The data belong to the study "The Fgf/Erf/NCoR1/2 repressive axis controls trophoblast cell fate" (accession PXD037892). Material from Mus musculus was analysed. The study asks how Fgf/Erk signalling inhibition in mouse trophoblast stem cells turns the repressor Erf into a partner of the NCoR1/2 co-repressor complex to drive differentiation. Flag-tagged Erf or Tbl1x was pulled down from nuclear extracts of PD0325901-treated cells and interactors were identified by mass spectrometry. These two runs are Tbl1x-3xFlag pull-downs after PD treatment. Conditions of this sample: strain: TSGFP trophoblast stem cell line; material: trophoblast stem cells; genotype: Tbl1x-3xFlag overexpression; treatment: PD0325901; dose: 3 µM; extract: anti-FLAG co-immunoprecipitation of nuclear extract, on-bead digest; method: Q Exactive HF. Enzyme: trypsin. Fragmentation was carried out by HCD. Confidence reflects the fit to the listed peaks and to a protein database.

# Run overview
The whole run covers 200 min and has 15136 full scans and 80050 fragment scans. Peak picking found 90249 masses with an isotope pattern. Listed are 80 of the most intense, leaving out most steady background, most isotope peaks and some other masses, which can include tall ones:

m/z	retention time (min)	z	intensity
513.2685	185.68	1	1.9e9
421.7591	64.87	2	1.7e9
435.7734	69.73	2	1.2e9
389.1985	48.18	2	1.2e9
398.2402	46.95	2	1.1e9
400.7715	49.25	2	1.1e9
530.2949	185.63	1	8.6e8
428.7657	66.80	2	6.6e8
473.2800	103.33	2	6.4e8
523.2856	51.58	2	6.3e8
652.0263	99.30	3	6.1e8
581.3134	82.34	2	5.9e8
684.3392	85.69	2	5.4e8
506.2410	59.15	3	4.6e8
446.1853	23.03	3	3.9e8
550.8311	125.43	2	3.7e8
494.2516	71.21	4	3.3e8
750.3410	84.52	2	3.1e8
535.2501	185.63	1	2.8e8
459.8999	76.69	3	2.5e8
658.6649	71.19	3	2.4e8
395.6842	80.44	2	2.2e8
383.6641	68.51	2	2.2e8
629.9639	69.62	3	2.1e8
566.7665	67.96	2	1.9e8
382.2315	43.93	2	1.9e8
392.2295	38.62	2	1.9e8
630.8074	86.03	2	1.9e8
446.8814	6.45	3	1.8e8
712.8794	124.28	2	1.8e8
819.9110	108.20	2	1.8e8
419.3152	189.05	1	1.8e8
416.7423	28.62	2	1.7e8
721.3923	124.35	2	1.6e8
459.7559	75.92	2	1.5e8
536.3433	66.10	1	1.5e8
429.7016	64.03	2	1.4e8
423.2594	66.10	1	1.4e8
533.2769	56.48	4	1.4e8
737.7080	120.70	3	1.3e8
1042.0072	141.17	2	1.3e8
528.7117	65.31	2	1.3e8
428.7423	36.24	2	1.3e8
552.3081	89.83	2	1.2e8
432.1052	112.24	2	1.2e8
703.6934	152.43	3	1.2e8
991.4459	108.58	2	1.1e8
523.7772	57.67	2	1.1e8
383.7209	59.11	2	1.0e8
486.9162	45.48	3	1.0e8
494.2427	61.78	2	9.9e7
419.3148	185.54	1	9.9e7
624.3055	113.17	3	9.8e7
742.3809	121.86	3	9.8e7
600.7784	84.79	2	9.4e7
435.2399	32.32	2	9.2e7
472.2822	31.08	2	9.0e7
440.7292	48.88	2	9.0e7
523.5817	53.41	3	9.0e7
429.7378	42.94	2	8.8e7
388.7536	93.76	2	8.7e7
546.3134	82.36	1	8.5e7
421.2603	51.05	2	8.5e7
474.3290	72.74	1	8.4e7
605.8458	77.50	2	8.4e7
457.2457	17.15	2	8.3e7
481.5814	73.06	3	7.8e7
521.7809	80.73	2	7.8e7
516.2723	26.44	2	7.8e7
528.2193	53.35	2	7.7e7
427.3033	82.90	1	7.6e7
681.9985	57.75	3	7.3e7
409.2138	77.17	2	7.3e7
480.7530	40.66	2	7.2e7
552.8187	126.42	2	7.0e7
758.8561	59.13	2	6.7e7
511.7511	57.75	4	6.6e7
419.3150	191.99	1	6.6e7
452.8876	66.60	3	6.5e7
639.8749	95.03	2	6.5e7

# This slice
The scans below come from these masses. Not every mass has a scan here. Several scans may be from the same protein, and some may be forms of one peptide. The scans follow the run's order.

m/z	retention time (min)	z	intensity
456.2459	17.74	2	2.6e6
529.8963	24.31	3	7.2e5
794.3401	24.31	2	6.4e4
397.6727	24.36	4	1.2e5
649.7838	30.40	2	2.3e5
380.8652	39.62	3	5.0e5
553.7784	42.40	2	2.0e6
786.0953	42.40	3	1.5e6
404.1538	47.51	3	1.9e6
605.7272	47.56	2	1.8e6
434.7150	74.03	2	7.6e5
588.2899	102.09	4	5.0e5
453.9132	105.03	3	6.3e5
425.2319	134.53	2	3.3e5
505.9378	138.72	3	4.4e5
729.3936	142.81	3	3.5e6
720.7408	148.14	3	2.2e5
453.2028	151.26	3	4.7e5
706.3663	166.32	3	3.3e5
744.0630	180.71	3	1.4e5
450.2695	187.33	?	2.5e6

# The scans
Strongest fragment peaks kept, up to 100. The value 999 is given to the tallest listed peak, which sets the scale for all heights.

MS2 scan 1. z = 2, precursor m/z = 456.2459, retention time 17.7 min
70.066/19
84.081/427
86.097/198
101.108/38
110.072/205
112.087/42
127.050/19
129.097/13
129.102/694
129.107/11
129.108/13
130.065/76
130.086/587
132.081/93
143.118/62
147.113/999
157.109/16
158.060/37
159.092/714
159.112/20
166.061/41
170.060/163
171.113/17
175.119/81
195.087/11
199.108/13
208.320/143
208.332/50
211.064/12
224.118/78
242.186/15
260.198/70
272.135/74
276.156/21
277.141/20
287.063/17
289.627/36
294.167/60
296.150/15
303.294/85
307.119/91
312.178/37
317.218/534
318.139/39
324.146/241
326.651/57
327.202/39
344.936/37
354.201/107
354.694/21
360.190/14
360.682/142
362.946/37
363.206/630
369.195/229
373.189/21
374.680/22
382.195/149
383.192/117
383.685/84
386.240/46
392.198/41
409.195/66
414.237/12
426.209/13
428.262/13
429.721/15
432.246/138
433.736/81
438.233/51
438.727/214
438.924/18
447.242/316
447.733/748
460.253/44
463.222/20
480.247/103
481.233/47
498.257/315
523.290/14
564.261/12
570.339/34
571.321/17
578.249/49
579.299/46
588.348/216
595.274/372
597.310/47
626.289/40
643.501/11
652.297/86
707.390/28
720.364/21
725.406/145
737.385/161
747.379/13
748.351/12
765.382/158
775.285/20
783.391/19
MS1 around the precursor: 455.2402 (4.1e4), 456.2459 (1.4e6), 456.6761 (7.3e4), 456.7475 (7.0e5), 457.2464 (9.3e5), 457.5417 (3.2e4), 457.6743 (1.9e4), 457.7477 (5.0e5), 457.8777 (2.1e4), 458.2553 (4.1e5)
Suggested sequence: WHRN(+0.98)GIK (prob. 0.99)
Protein: Large ribosomal subunit protein eL29 (Rpl29, P47915)
Peaks accounted for: y1 = 147.113, p-NH3^2 = 447.733, immonium W = 159.092, y1-H2O = 129.102, y6^2 = 363.206, y1-NH3 = 130.086, y3 = 317.218, immonium K-NH3 = 84.081, b4 = 595.274, p-H2O^2 = 447.242, b2 = 324.146, y5 = 588.348, immonium H = 110.072, immonium L/I = 86.097, a6 = 737.385, b6 = 765.382, y6 = 725.406, y4 = 432.246, b6^2 = 383.192, b3 = 480.247, b5 = 652.297, RN(+0.98) internal = 272.135, y2 = 260.198, HRN(+0.98) internal = 409.195, GI-CO internal = 143.118, HR internal = 294.167, b5^2 = 326.651, b4-NH3 = 578.249, immonium R-NH3 = 112.087, b5-NH3^2 = 318.139, immonium K = 101.108, b4-NH3^2 = 289.627, b6-NH3^2 = 374.680, y6-NH3^2 = 354.694, b3-NH3 = 463.222, GI internal = 171.113, y5-NH3 = 571.321, a2 = 296.150, y2-H2O = 242.186, b6-NH3 = 748.351, y4-H2O = 414.237

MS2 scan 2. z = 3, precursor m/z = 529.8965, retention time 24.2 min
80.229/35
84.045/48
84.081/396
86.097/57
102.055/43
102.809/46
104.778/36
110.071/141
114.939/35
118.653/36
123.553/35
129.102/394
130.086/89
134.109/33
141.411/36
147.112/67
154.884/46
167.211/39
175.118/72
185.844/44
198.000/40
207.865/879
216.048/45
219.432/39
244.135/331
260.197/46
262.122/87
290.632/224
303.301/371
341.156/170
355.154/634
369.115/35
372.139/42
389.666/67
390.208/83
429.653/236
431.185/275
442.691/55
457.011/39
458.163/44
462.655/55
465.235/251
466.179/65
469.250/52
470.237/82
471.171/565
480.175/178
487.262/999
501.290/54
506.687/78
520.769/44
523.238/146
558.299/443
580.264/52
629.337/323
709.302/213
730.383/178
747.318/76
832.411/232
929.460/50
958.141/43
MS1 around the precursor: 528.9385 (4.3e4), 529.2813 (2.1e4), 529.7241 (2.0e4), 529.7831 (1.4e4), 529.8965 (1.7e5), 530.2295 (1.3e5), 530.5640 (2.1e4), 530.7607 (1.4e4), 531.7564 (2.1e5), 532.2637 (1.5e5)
Suggested sequence: RNHDGEC(+45.99)TAAPTNR (prob. 0.99)
Protein: Nuclear pore complex protein Nup160 (Nup160, Q9Z0W3)
Peaks accounted for: y4 = 487.262, b6^2 = 355.154, b8-H2O^2 = 471.171, y5 = 558.299, y4^2 = 244.135, y6 = 629.337, y8-H2O^2 = 431.185, b7^2 = 429.653, b5^2 = 290.632, b6 = 709.302, y7 = 730.383, b8^2 = 480.175, b4 = 523.238, immonium H = 110.071, b4^2 = 262.122, y3 = 390.208, y4-NH3 = 470.237, b9-H2O^2 = 506.687, y1 = 175.118, y4-H2O = 469.250, b5 = 580.264, immonium E-H2O = 84.045, immonium E = 102.055

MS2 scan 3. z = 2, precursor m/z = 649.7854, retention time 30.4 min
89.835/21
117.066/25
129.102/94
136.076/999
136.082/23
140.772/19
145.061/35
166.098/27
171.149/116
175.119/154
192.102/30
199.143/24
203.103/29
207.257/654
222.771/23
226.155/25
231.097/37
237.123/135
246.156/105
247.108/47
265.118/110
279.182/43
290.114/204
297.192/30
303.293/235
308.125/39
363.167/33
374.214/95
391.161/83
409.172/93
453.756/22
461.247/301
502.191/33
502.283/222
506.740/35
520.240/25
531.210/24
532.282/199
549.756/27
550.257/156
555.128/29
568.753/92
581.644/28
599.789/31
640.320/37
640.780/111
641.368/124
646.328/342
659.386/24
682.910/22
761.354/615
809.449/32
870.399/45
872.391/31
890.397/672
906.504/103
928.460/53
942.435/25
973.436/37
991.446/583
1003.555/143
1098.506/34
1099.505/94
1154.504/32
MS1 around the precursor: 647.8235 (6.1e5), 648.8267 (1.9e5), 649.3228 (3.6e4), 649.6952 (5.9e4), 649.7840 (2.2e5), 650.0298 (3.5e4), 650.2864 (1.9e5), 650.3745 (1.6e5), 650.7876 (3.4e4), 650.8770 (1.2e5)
Suggested sequence: GSYTEDNASQAR (prob. 0.99)
Protein: Eukaryotic translation initiation factor 3 subunit M (Eif3m, Q99JX4)
Peaks accounted for: immonium Y = 136.076, y8 = 890.397, y7 = 761.354, y9 = 991.446, y6 = 646.328, y4 = 461.247, b3-H2O = 290.114, y5 = 532.282, y1 = 175.119, YT-CO internal = 237.123, p-H2O^2 = 640.780, YT internal = 265.118, y2 = 246.156, y3 = 374.214, b4 = 409.172, y10-H2O^2 = 568.753, b4-H2O = 391.161, YT-H2O internal = 247.108, b3 = 308.125, y9-H2O = 973.436, TE internal = 231.097, b2 = 145.061, y10 = 1154.504, y8-H2O = 872.391, TE-CO internal = 203.103, a2 = 117.066

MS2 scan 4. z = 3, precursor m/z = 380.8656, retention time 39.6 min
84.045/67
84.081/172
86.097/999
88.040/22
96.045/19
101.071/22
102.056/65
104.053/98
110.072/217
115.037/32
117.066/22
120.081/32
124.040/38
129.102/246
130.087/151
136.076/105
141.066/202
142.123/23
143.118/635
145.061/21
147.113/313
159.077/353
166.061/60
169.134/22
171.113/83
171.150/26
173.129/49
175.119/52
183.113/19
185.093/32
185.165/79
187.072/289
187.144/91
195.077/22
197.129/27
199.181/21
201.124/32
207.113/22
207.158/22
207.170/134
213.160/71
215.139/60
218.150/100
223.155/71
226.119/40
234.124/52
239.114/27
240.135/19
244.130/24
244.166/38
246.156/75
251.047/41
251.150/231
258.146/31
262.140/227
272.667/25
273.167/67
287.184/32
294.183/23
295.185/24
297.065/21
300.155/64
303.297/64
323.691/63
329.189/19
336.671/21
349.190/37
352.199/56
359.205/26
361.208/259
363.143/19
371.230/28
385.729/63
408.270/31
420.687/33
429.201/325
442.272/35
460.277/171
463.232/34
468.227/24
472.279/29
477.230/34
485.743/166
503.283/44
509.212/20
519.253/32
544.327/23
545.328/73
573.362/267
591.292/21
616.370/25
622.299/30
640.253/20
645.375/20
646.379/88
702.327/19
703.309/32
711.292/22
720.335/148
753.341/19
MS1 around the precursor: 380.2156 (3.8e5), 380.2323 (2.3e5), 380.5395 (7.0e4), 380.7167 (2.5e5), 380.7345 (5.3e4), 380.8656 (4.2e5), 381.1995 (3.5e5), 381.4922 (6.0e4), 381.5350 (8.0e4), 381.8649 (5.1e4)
Suggested sequence: GLLHEQNMAK (prob. 0.99)
Protein: Eukaryotic translation initiation factor 3 subunit M (Eif3m, Q99JX4)
Peaks accounted for: immonium L/I = 86.097, a2 = 143.118, y7^2 = 429.201, y1 = 147.113, y1-H2O = 129.102, immonium H = 110.072, immonium K-NH3 = 84.081, y8^2 = 485.743, y1-NH3 = 130.087, y6 = 720.335, y2 = 218.150, immonium M = 104.053, b2 = 171.113, immonium E-H2O = 84.045, immonium E = 102.056, y3 = 349.190, y8-NH3^2 = 477.230, y4 = 463.232, y7-NH3^2 = 420.687, y6-NH3 = 703.309, y2-NH3 = 201.124, immonium Q = 101.071, y5 = 591.292, HEQN internal = 509.212, y6-H2O = 702.327

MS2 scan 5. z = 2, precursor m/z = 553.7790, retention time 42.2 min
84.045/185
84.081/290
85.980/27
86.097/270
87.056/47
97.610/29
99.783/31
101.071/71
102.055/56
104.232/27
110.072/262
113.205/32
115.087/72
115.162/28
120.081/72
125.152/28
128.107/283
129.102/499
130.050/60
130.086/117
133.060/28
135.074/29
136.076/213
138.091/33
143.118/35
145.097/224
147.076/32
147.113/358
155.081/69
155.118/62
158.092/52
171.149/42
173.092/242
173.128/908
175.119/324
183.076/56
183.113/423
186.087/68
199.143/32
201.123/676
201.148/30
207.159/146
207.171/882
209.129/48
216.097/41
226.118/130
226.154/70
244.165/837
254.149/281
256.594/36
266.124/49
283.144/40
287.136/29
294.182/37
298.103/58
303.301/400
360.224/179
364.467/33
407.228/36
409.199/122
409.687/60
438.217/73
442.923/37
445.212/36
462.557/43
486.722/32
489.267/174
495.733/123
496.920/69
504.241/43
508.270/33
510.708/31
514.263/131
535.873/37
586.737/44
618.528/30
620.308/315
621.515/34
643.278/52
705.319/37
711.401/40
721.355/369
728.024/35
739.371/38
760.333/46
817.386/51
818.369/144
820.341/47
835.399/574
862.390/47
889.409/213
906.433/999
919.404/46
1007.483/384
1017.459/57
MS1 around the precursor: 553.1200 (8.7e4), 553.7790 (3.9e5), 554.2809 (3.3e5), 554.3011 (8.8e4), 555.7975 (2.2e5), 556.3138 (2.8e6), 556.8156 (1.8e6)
Suggested sequence: VTANTMENVK (prob. 0.99)
Protein: Splicing factor 1 (Sf1, Q64213)
Peaks accounted for: y8 = 906.433, a2 = 173.128, a3 = 244.165, b2 = 201.123, y7 = 835.399, y1-H2O = 129.102, b2-H2O = 183.113, y9 = 1007.483, y6 = 721.355, y1 = 147.113, y5 = 620.308, immonium K-NH3 = 84.081, b3-H2O = 254.149, TA internal = 173.092, TA-CO internal = 145.097, y8-NH3 = 889.409, immonium E-H2O = 84.045, y3 = 360.224, y4 = 489.267, y7-NH3 = 818.369, y9-NH3^2 = 495.733, y7-H2O^2 = 409.199, y1-NH3 = 130.086, TA-H2O internal = 155.081, AN internal = 186.087, y7-NH3^2 = 409.687, immonium E = 102.055, AN-CO internal = 158.092, y7-H2O = 817.386, immonium N = 87.056, y9^2 = 504.241, NT internal = 216.097, y8-NH3^2 = 445.212, TAN internal = 287.136

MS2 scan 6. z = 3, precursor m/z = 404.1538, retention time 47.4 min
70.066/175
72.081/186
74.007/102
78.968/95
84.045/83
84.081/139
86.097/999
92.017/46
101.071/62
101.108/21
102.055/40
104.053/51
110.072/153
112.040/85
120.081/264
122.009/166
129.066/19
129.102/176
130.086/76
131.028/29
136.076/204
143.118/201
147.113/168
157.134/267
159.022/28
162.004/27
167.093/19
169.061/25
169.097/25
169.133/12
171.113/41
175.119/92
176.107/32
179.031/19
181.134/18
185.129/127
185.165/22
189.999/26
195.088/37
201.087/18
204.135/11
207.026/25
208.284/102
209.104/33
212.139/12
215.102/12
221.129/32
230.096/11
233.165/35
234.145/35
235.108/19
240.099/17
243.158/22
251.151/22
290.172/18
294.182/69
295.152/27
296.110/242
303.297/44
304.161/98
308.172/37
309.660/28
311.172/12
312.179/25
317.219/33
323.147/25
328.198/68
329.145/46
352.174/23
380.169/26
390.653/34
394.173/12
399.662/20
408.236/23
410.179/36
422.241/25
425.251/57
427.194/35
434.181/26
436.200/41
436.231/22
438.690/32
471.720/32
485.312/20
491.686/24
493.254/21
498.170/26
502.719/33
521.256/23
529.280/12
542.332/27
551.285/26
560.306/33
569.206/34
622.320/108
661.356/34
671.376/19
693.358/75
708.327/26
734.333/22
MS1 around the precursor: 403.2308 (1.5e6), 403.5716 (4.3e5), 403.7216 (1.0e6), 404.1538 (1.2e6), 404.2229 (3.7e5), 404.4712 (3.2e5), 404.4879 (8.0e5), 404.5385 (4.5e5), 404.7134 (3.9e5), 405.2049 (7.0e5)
Suggested sequence: C(+45.99)GGAGHIASDC(+45.99)K (prob. 0.99)
Protein: Splicing factor 1 (Sf1, Q64213)
Peaks accounted for: immonium L/I = 86.097, y2 = 296.110, y1-H2O = 129.102, y1 = 147.113, a1 = 122.009, immonium H = 110.072, immonium K-NH3 = 84.081, y1-NH3 = 130.086, GHI internal = 308.172, y7^2 = 410.179, y5 = 569.206, y10^2 = 502.719, y8^2 = 438.690, y4 = 498.170, GAGH internal = 323.147, b2 = 207.026, immonium K = 101.108, a2 = 179.031
Probable second peptide in the scan: KAQPLEGPAGLK [z=3] - y3 = 317.219, b3 = 328.198, b4 = 425.251, y5 = 485.312, y6 = 542.332, y7 = 671.376

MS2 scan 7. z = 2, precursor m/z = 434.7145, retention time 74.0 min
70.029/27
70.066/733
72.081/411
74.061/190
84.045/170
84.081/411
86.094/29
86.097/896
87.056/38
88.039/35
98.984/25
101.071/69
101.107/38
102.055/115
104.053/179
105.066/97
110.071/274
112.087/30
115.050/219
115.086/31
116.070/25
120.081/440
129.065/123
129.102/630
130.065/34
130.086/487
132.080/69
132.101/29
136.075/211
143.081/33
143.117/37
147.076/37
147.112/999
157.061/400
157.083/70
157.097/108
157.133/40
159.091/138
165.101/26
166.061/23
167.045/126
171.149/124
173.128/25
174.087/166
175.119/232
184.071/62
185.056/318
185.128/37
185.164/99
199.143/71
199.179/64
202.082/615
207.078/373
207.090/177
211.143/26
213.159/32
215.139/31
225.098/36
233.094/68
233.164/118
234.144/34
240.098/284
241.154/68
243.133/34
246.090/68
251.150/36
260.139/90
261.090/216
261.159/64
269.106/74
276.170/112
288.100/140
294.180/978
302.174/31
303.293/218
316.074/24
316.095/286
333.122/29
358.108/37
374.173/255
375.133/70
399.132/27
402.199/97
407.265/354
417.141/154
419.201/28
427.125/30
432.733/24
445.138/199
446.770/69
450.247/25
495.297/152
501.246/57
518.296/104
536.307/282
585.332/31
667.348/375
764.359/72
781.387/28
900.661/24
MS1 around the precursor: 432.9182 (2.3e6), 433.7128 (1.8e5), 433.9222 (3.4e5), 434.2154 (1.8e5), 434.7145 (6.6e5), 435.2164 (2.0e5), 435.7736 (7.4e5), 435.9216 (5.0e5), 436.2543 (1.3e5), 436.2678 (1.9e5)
Suggested sequence: SNMEIFK (prob. 0.99)
Protein: Protein SDA1 homolog (Sdad1, Q80UZ2)
Peaks accounted for: y1 = 147.112, y2 = 294.180, immonium L/I = 86.097, y1-H2O = 129.102, b2 = 202.082, y1-NH3 = 130.086, immonium F = 120.081, immonium K-NH3 = 84.081, y5 = 667.348, y3 = 407.265, b2-NH3 = 185.056, b3-NH3 = 316.095, y4 = 536.307, MEI internal = 374.173, ME internal = 261.090, b4-NH3 = 445.138, immonium M = 104.053, immonium E-H2O = 84.045, a2 = 174.087, IF-CO internal = 233.164, immonium E = 102.055, y2-H2O = 276.170, y4-H2O = 518.296, y6-NH3 = 764.359, NME internal = 375.133, NM internal = 246.090, ME-CO internal = 233.094, IF internal = 261.159, b2-H2O = 184.071, immonium N = 87.056, immonium K = 101.107, EI internal = 243.133, EI-CO internal = 215.139, b3 = 333.122, y6 = 781.387

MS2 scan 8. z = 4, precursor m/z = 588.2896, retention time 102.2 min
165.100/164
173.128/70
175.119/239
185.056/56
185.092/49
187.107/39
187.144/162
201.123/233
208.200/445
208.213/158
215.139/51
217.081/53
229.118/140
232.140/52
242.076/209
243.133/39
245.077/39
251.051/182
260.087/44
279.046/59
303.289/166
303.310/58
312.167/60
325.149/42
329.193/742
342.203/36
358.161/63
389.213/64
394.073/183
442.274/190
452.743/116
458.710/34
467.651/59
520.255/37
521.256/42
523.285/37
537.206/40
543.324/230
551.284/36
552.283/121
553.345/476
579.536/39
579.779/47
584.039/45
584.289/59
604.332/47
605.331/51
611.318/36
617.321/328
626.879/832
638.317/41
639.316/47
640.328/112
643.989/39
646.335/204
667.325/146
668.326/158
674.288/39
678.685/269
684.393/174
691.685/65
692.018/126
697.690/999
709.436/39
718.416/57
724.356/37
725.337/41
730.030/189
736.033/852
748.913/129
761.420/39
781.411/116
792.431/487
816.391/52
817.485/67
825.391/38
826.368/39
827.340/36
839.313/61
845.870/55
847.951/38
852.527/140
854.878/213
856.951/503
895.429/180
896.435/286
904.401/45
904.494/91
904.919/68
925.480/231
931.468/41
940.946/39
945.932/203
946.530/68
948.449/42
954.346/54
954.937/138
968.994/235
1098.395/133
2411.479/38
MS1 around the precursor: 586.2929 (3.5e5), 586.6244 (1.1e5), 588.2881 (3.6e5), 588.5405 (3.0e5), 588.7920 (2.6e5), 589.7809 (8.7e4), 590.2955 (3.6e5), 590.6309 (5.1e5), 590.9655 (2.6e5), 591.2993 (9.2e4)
Suggested sequence: GSDGPSHESEDFPRPLVTLPGR (prob. 0.99)
Protein: Splicing factor 1 (Sf1, Q64213)
Peaks accounted for: y19^3 = 697.690, y20^3 = 736.033, y11^2 = 626.879, y3 = 329.193, y15^2 = 856.951, y14^2 = 792.431, y10^2 = 553.345, y16^3 = 617.321, y18^3 = 678.685, y1 = 175.119, y17^2 = 968.994, VT internal = 201.123, y16^2 = 925.480, y5 = 543.324, b16^2 = 854.878, b3-H2O = 242.076, y17^3 = 646.335, b18-H2O^2 = 945.932, y4 = 442.274, y12^2 = 684.393, y3^2 = 165.100, TL-CO internal = 187.144, y8 = 852.527, b18^2 = 954.937, b11 = 1098.395, y13^2 = 748.913, VT-CO internal = 173.128, y3-NH3 = 312.167, p-NH3^4 M+1 = 584.289, b16-H2O^2 = 845.870, ES internal = 217.081, y2 = 232.140, TL internal = 215.139, PS internal = 185.092, p-NH3^4 = 584.039, b3 = 260.087, ED internal = 245.077, y15-H2O^2 = 847.951
Probable second peptide in the scan: C(+45.99)EDLFMGGQK [z=2] - b2 = 279.046, y4 = 389.213, b3 = 394.073, y5 = 520.255, y6 = 667.325, y8 = 895.429

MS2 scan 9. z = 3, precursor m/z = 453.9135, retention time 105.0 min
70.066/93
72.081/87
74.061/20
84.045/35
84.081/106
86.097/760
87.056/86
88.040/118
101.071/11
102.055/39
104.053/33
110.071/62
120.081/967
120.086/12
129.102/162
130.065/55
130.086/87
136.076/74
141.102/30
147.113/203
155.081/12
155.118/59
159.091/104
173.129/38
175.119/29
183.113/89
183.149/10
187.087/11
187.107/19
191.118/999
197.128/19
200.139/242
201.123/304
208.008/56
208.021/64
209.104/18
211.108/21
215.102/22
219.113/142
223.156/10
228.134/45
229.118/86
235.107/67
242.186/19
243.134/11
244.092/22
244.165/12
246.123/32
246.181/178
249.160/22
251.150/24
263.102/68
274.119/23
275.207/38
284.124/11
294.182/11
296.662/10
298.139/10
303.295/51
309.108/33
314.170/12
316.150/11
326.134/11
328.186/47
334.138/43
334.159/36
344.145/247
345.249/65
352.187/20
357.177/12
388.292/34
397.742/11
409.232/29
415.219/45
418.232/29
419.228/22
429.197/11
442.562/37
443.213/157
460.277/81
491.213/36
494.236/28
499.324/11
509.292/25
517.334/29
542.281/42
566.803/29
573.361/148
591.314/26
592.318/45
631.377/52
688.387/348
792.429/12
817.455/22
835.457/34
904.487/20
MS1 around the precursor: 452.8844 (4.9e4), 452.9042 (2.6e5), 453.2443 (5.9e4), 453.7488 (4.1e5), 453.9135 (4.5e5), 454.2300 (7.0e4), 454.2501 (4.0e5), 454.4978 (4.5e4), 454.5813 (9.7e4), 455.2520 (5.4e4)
Suggested sequence: NLDLSWNELKK (prob. 0.99)
Protein: Nuclear pore complex protein Nup160 (Nup160, Q9Z0W3)
Peaks accounted for: immonium L/I = 86.097, a2 = 200.139, y1 = 147.113, y1-H2O = 129.102, immonium D = 88.040, immonium K-NH3 = 84.081, immonium W = 159.091, y1-NH3 = 130.086, a1 = 87.056, y5 = 631.377, b2 = 228.134, immonium E = 102.055, y2 = 275.207, immonium E-H2O = 84.045, y3 = 388.292, y6^2 = 409.232, y9^2 = 566.803, y4 = 517.334, y8^2 = 509.292, y6 = 817.455, b2-NH3 = 211.108, y1^2 = 74.061, y7 = 904.487, NEL internal = 357.177, b3-NH3 = 326.134, y4-H2O = 499.324, DLS internal = 316.150, DLS-H2O internal = 298.139

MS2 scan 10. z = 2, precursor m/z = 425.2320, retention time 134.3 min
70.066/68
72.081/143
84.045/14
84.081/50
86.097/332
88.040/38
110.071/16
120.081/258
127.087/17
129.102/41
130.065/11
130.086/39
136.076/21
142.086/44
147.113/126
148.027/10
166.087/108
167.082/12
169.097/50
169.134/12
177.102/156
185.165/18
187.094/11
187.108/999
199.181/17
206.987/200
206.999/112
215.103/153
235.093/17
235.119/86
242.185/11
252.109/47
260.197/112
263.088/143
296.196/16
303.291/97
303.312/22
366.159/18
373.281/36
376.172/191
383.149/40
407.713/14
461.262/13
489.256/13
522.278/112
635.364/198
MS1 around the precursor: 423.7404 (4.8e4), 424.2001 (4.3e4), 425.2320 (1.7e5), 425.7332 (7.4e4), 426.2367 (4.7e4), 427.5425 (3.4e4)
Suggested sequence: DVLC(+45.99)LIK (prob. 0.98)
Protein: Nuclear pore complex protein Nup160 (Nup160, Q9Z0W3)
Peaks accounted for: a2 = 187.108, immonium L/I = 86.097, y5 = 635.364, LC(+45.99)L internal = 376.172, b2 = 215.103, LC(+45.99) internal = 263.088, immonium V = 72.081, y1 = 147.113, y2 = 260.197, y4 = 522.278, immonium K-NH3 = 84.081, y1-H2O = 129.102, y1-NH3 = 130.086, a1 = 88.040, y3 = 373.281, LC(+45.99)-CO internal = 235.093, LC(+45.99)LI internal = 489.256, y2-H2O = 242.185

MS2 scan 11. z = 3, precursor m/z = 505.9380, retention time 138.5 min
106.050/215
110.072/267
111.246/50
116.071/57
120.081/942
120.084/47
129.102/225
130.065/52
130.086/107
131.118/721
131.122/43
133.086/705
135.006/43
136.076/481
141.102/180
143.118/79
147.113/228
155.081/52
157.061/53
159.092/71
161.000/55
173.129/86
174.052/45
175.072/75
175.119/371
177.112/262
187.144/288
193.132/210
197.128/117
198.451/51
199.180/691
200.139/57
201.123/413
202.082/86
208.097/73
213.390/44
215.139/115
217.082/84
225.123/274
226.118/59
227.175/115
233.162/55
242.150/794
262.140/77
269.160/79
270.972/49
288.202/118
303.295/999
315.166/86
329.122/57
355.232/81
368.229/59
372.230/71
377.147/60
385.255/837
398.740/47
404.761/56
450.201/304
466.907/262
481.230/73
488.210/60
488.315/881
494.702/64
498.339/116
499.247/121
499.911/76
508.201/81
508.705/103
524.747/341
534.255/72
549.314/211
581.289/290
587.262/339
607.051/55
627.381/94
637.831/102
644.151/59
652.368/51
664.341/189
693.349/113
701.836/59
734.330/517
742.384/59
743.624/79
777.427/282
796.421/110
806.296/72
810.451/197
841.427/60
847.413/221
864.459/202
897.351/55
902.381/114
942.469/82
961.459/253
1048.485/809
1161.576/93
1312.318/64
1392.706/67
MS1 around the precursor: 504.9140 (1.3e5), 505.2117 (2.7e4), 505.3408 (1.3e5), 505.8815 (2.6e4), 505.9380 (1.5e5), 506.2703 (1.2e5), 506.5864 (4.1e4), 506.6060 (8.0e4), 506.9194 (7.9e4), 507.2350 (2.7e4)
Suggested sequence: LQLLSNLFHGMDK (prob. 0.99)
Protein: Eukaryotic translation initiation factor 3 subunit M (Eif3m, Q99JX4)
Peaks accounted for: immonium F = 120.081, y9 = 1048.485, b2 = 242.150, y6 = 734.330, y9^2 = 524.747, y5 = 587.262, y4 = 450.201, y10^2 = 581.289, b2-NH3 = 225.123, immonium H = 110.072, y8 = 961.459, y1 = 147.113, y1-H2O = 129.102, y7 = 847.413, y12-NH3^2 = 693.349, y1-NH3 = 130.086, y11^2 = 637.831, y10 = 1161.576, LSN internal = 315.166, b3 = 355.232, y2 = 262.140, y8^2 = 481.230, b6-NH3 = 652.368

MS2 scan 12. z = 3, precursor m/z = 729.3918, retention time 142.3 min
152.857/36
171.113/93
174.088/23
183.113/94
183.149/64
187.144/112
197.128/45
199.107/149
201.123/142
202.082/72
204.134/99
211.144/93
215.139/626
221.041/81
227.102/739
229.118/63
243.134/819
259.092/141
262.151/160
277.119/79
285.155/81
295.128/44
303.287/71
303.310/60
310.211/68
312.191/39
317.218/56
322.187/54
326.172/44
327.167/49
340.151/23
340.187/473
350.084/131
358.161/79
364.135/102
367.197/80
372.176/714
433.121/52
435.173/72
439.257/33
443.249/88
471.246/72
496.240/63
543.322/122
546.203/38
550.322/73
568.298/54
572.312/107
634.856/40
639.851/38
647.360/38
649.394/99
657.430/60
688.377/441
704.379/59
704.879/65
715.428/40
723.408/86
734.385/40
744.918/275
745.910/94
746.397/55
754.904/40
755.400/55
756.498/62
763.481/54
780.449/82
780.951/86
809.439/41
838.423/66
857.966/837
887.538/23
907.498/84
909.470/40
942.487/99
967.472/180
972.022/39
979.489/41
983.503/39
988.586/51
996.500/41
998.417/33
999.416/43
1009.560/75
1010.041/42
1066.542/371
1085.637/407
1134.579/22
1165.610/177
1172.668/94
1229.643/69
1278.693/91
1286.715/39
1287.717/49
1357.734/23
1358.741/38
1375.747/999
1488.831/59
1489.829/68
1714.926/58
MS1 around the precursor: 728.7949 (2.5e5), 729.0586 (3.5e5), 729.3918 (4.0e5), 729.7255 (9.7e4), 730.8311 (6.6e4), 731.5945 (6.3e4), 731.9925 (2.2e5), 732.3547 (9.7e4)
Suggested sequence: no peptide assigned
Several fragments fit a peptide of similar m/z: VANSPTMVNLLLGK [z=2] - b2 = 171.113, y2 = 204.134, b3 = 285.155, y3 = 317.218, y6 = 657.430, y7 = 756.498, y8 = 887.538, y9 = 988.586, y10 = 1085.637, y11 = 1172.668, y12 = 1286.715

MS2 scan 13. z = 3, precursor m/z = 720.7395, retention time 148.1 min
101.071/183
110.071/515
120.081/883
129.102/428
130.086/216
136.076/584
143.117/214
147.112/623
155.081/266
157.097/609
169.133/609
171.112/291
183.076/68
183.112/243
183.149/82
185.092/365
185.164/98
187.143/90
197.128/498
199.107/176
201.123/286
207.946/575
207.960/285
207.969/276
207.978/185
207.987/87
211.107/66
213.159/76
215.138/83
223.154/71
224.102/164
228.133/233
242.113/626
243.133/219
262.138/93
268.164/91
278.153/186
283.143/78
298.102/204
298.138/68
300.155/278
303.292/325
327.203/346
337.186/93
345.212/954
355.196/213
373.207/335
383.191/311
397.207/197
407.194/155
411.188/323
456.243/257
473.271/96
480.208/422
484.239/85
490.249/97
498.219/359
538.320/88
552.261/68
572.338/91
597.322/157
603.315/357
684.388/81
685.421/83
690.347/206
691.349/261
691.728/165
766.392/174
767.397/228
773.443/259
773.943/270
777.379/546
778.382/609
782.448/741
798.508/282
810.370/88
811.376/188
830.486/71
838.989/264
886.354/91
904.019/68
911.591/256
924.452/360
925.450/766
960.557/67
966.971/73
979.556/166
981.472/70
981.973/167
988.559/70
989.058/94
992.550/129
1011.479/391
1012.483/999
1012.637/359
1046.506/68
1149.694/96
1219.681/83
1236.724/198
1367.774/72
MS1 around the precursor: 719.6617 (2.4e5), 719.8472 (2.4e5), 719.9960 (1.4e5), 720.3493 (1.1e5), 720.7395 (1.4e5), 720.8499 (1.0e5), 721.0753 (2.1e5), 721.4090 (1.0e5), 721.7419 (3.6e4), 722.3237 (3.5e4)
Suggested sequence: SPGLELPVMSHTILLVQPTK (prob. 0.99)
Protein: Enhancer of rudimentary homolog (Erh, G3UW85)
Peaks accounted for: y3 = 345.212, y14^2 = 782.448, b3 = 242.113, y1 = 147.112, a2 = 157.097, immonium H = 110.071, y1-H2O = 129.102, b2 = 185.092, y9 = 1012.637, y3-H2O = 327.203, y7 = 798.508, GLE internal = 300.155, y14-H2O^2 M+1 = 773.943, y15^2 = 838.989, y14-H2O^2 = 773.443, y4-NH3 = 456.243, y8 = 911.591, y4-H2O^2 = 228.133, y1-NH3 = 130.086, b4 = 355.196, y11 = 1236.724, PGLE internal = 397.207, immonium Q = 101.071, y18-H2O^2 = 979.556, y19^3 = 691.728, b3-H2O = 224.102, b6 = 597.322, y4 = 473.271, y10 = 1149.694, y18^2 M+1 = 989.058, b4-H2O = 337.186, PGL internal = 268.164, y5 = 572.338, b5 = 484.239, y6 = 685.421, y12^2 = 684.388, y12 = 1367.774, y18^2 = 988.559, PVMSH internal = 552.261

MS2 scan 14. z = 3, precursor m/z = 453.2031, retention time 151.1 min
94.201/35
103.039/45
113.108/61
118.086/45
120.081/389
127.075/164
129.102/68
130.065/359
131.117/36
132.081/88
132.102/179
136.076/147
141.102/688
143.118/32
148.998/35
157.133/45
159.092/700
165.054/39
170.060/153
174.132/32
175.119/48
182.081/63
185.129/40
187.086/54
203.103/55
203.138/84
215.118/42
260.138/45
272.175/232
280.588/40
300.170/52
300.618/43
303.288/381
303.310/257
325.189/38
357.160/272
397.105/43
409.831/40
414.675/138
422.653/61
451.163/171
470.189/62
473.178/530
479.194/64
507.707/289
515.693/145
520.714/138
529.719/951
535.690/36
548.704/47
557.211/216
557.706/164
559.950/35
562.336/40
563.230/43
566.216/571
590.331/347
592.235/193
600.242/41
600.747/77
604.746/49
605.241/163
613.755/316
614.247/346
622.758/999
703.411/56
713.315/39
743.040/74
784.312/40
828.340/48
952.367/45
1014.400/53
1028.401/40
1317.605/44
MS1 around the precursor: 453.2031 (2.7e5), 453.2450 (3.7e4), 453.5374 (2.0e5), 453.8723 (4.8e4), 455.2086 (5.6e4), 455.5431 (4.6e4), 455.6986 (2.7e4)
Suggested sequence: none found

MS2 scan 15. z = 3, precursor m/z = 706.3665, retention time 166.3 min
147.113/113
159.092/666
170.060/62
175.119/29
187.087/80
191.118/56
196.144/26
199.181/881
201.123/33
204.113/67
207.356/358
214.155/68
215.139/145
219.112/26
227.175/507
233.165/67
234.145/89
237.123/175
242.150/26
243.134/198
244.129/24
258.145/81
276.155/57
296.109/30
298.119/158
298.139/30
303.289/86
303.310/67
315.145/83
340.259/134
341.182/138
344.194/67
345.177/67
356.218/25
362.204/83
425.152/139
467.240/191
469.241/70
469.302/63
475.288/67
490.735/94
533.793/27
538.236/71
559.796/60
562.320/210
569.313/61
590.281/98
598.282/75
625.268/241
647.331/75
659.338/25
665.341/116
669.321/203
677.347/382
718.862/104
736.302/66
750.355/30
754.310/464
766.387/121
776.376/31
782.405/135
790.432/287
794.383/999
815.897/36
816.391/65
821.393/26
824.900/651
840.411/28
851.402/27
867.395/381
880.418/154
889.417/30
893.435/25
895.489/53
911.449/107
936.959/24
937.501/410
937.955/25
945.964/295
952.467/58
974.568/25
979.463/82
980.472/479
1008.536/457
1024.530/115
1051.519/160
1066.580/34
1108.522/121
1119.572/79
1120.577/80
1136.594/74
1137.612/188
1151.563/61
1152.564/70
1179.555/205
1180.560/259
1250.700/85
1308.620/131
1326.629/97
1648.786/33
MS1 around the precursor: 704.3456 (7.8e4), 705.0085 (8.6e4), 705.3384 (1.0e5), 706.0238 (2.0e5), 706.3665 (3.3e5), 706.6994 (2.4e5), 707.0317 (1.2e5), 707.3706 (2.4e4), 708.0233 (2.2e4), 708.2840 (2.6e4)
Suggested sequence: LILEPDKQEALIESLC(+45.99)EK (prob. 0.99)
Protein: Eukaryotic translation initiation factor 3 subunit M (Eif3m, Q99JX4)
Peaks accounted for: a2 = 199.181, y14^2 = 824.900, b2 = 227.175, y8 = 980.472, y6 = 754.310, y7 = 867.395, y16^2 = 945.964, b14^2 = 790.432, y10 = 1180.560, y5 = 625.268, PDKQEA internal = 669.321, LE internal = 243.134, b10 = 1137.612, y9 = 1051.519, y15-H2O^2 = 880.418, LE-CO internal = 215.139, y3 = 425.152, PDK internal = 341.182, b3 = 340.259, y11 = 1308.620, y1 = 147.113, y12^2 = 718.862, b11 = 1250.700, y2-H2O = 258.145, PDKQE internal = 598.282, y4 = 538.236, PDKQ internal = 469.241, y6-H2O = 736.302, y14-NH3^2 = 816.391, b4 = 469.302, b10^2 = 569.313, y2 = 276.155, y14-H2O^2 = 815.897, b9 = 1066.580, SL internal = 201.123, y14 = 1648.786, y13^2 = 776.376, y15^2 = 889.417, b9^2 = 533.793, ILE internal = 356.218, y16-H2O^2 = 936.959, DK internal = 244.129

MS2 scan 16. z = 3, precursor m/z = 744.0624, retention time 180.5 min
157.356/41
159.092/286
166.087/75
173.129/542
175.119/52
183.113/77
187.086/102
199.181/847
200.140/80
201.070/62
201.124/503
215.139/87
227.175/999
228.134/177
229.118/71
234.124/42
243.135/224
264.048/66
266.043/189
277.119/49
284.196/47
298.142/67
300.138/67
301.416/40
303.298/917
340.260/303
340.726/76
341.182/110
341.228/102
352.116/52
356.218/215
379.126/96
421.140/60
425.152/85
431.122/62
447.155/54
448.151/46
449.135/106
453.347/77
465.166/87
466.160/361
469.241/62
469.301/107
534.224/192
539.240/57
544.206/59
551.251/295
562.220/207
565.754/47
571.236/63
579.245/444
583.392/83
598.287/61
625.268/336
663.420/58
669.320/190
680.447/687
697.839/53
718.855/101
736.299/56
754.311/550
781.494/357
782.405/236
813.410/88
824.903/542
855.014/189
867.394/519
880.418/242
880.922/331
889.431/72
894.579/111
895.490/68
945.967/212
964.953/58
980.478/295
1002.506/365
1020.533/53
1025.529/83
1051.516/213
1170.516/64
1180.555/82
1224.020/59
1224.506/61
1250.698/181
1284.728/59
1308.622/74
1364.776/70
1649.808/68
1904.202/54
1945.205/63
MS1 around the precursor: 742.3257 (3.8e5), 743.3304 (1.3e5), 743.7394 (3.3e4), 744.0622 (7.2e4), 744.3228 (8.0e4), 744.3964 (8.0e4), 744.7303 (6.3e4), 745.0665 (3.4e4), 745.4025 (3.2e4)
Relative to scan 15, the neutral mass is about 113.09 Da heavier. Recurring here: that scan's y7, y8, y9, y10, y11, y12^2, y14^2 and y16^2. Shifted by that mass: that scan's b10 to 1250.698 (b11 here).
Suggested sequence: LLILEPDKQEALIESLC(+45.99)EK (prob. 0.99)
Protein: Eukaryotic translation initiation factor 3 subunit M (Eif3m, Q99JX4)
Peaks accounted for: b2 = 227.175, a2 = 199.181, y6 = 754.311, SL-CO internal = 173.129, y14^2 = 824.903, y7 = 867.394, SL internal = 201.124, y17^2 = 1002.506, y5 = 625.268, y15-H2O^2 M+1 = 880.922, b3 = 340.260, y8 = 980.478, y15-H2O^2 = 880.418, LE internal = 243.135, ILE internal = 356.218, y9 = 1051.516, y16^2 = 945.967, PDKQEA internal = 669.320, b11 = 1250.698, PDK internal = 341.182, LILE internal = 469.301, y12^2 = 718.855, LE-CO internal = 215.139, y3 = 425.152, y10 = 1180.555, b4 = 453.347, SL-H2O internal = 183.113, y11 = 1308.622, PDKQ internal = 469.241, PDKQE internal = 598.287, y6-H2O = 736.299

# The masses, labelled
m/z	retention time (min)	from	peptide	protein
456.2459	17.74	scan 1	WHRN(+0.98)GIK	Rpl29
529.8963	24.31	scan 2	RNHDGEC(+45.99)TAAPTNR	Nup160
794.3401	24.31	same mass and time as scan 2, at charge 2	RNHDGEC(+45.99)TAAPTNR	Nup160
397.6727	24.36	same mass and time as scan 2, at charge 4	RNHDGEC(+45.99)TAAPTNR	Nup160
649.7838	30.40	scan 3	GSYTEDNASQAR	Eif3m
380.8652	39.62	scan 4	GLLHEQNMAK	Eif3m
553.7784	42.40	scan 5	VTANTMENVK	Sf1
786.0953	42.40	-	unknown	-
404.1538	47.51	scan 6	C(+45.99)GGAGHIASDC(+45.99)K	Sf1
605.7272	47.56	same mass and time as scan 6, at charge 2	C(+45.99)GGAGHIASDC(+45.99)K	Sf1
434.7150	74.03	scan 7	SNMEIFK	Sdad1
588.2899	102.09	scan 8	GSDGPSHESEDFPRPLVTLPGR	Sf1
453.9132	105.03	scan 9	NLDLSWNELKK	Nup160
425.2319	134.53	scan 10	DVLC(+45.99)LIK	Nup160
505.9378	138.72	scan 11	LQLLSNLFHGMDK	Eif3m
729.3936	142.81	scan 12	unknown	-
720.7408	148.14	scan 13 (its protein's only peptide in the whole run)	SPGLELPVMSHTILLVQPTK	Erh (rests on one peptide)
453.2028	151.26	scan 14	unknown	-
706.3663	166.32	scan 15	LILEPDKQEALIESLC(+45.99)EK	Eif3m
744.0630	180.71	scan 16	LLILEPDKQEALIESLC(+45.99)EK	Eif3m
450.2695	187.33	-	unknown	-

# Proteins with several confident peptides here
- Scans 2, 9 and 10: 3 peptides of Nuclear pore complex protein Nup160 (Nup160, Q9Z0W3). These scans cover residues 452-462, 568-574 and 1126-1139 of its 1402 residues.
- Scans 3, 4, 11, 15 and 16: 5 peptides of Eukaryotic translation initiation factor 3 subunit M (Eif3m, Q99JX4). These scans cover residues 71-89, 103-115, 190-201 and 267-276 of its 374 residues.
- Scans 5, 6 and 8: 3 peptides of Splicing factor 1 (Sf1, Q64213). These scans cover residues 207-216, 282-293 and 616-637 of its 653 residues.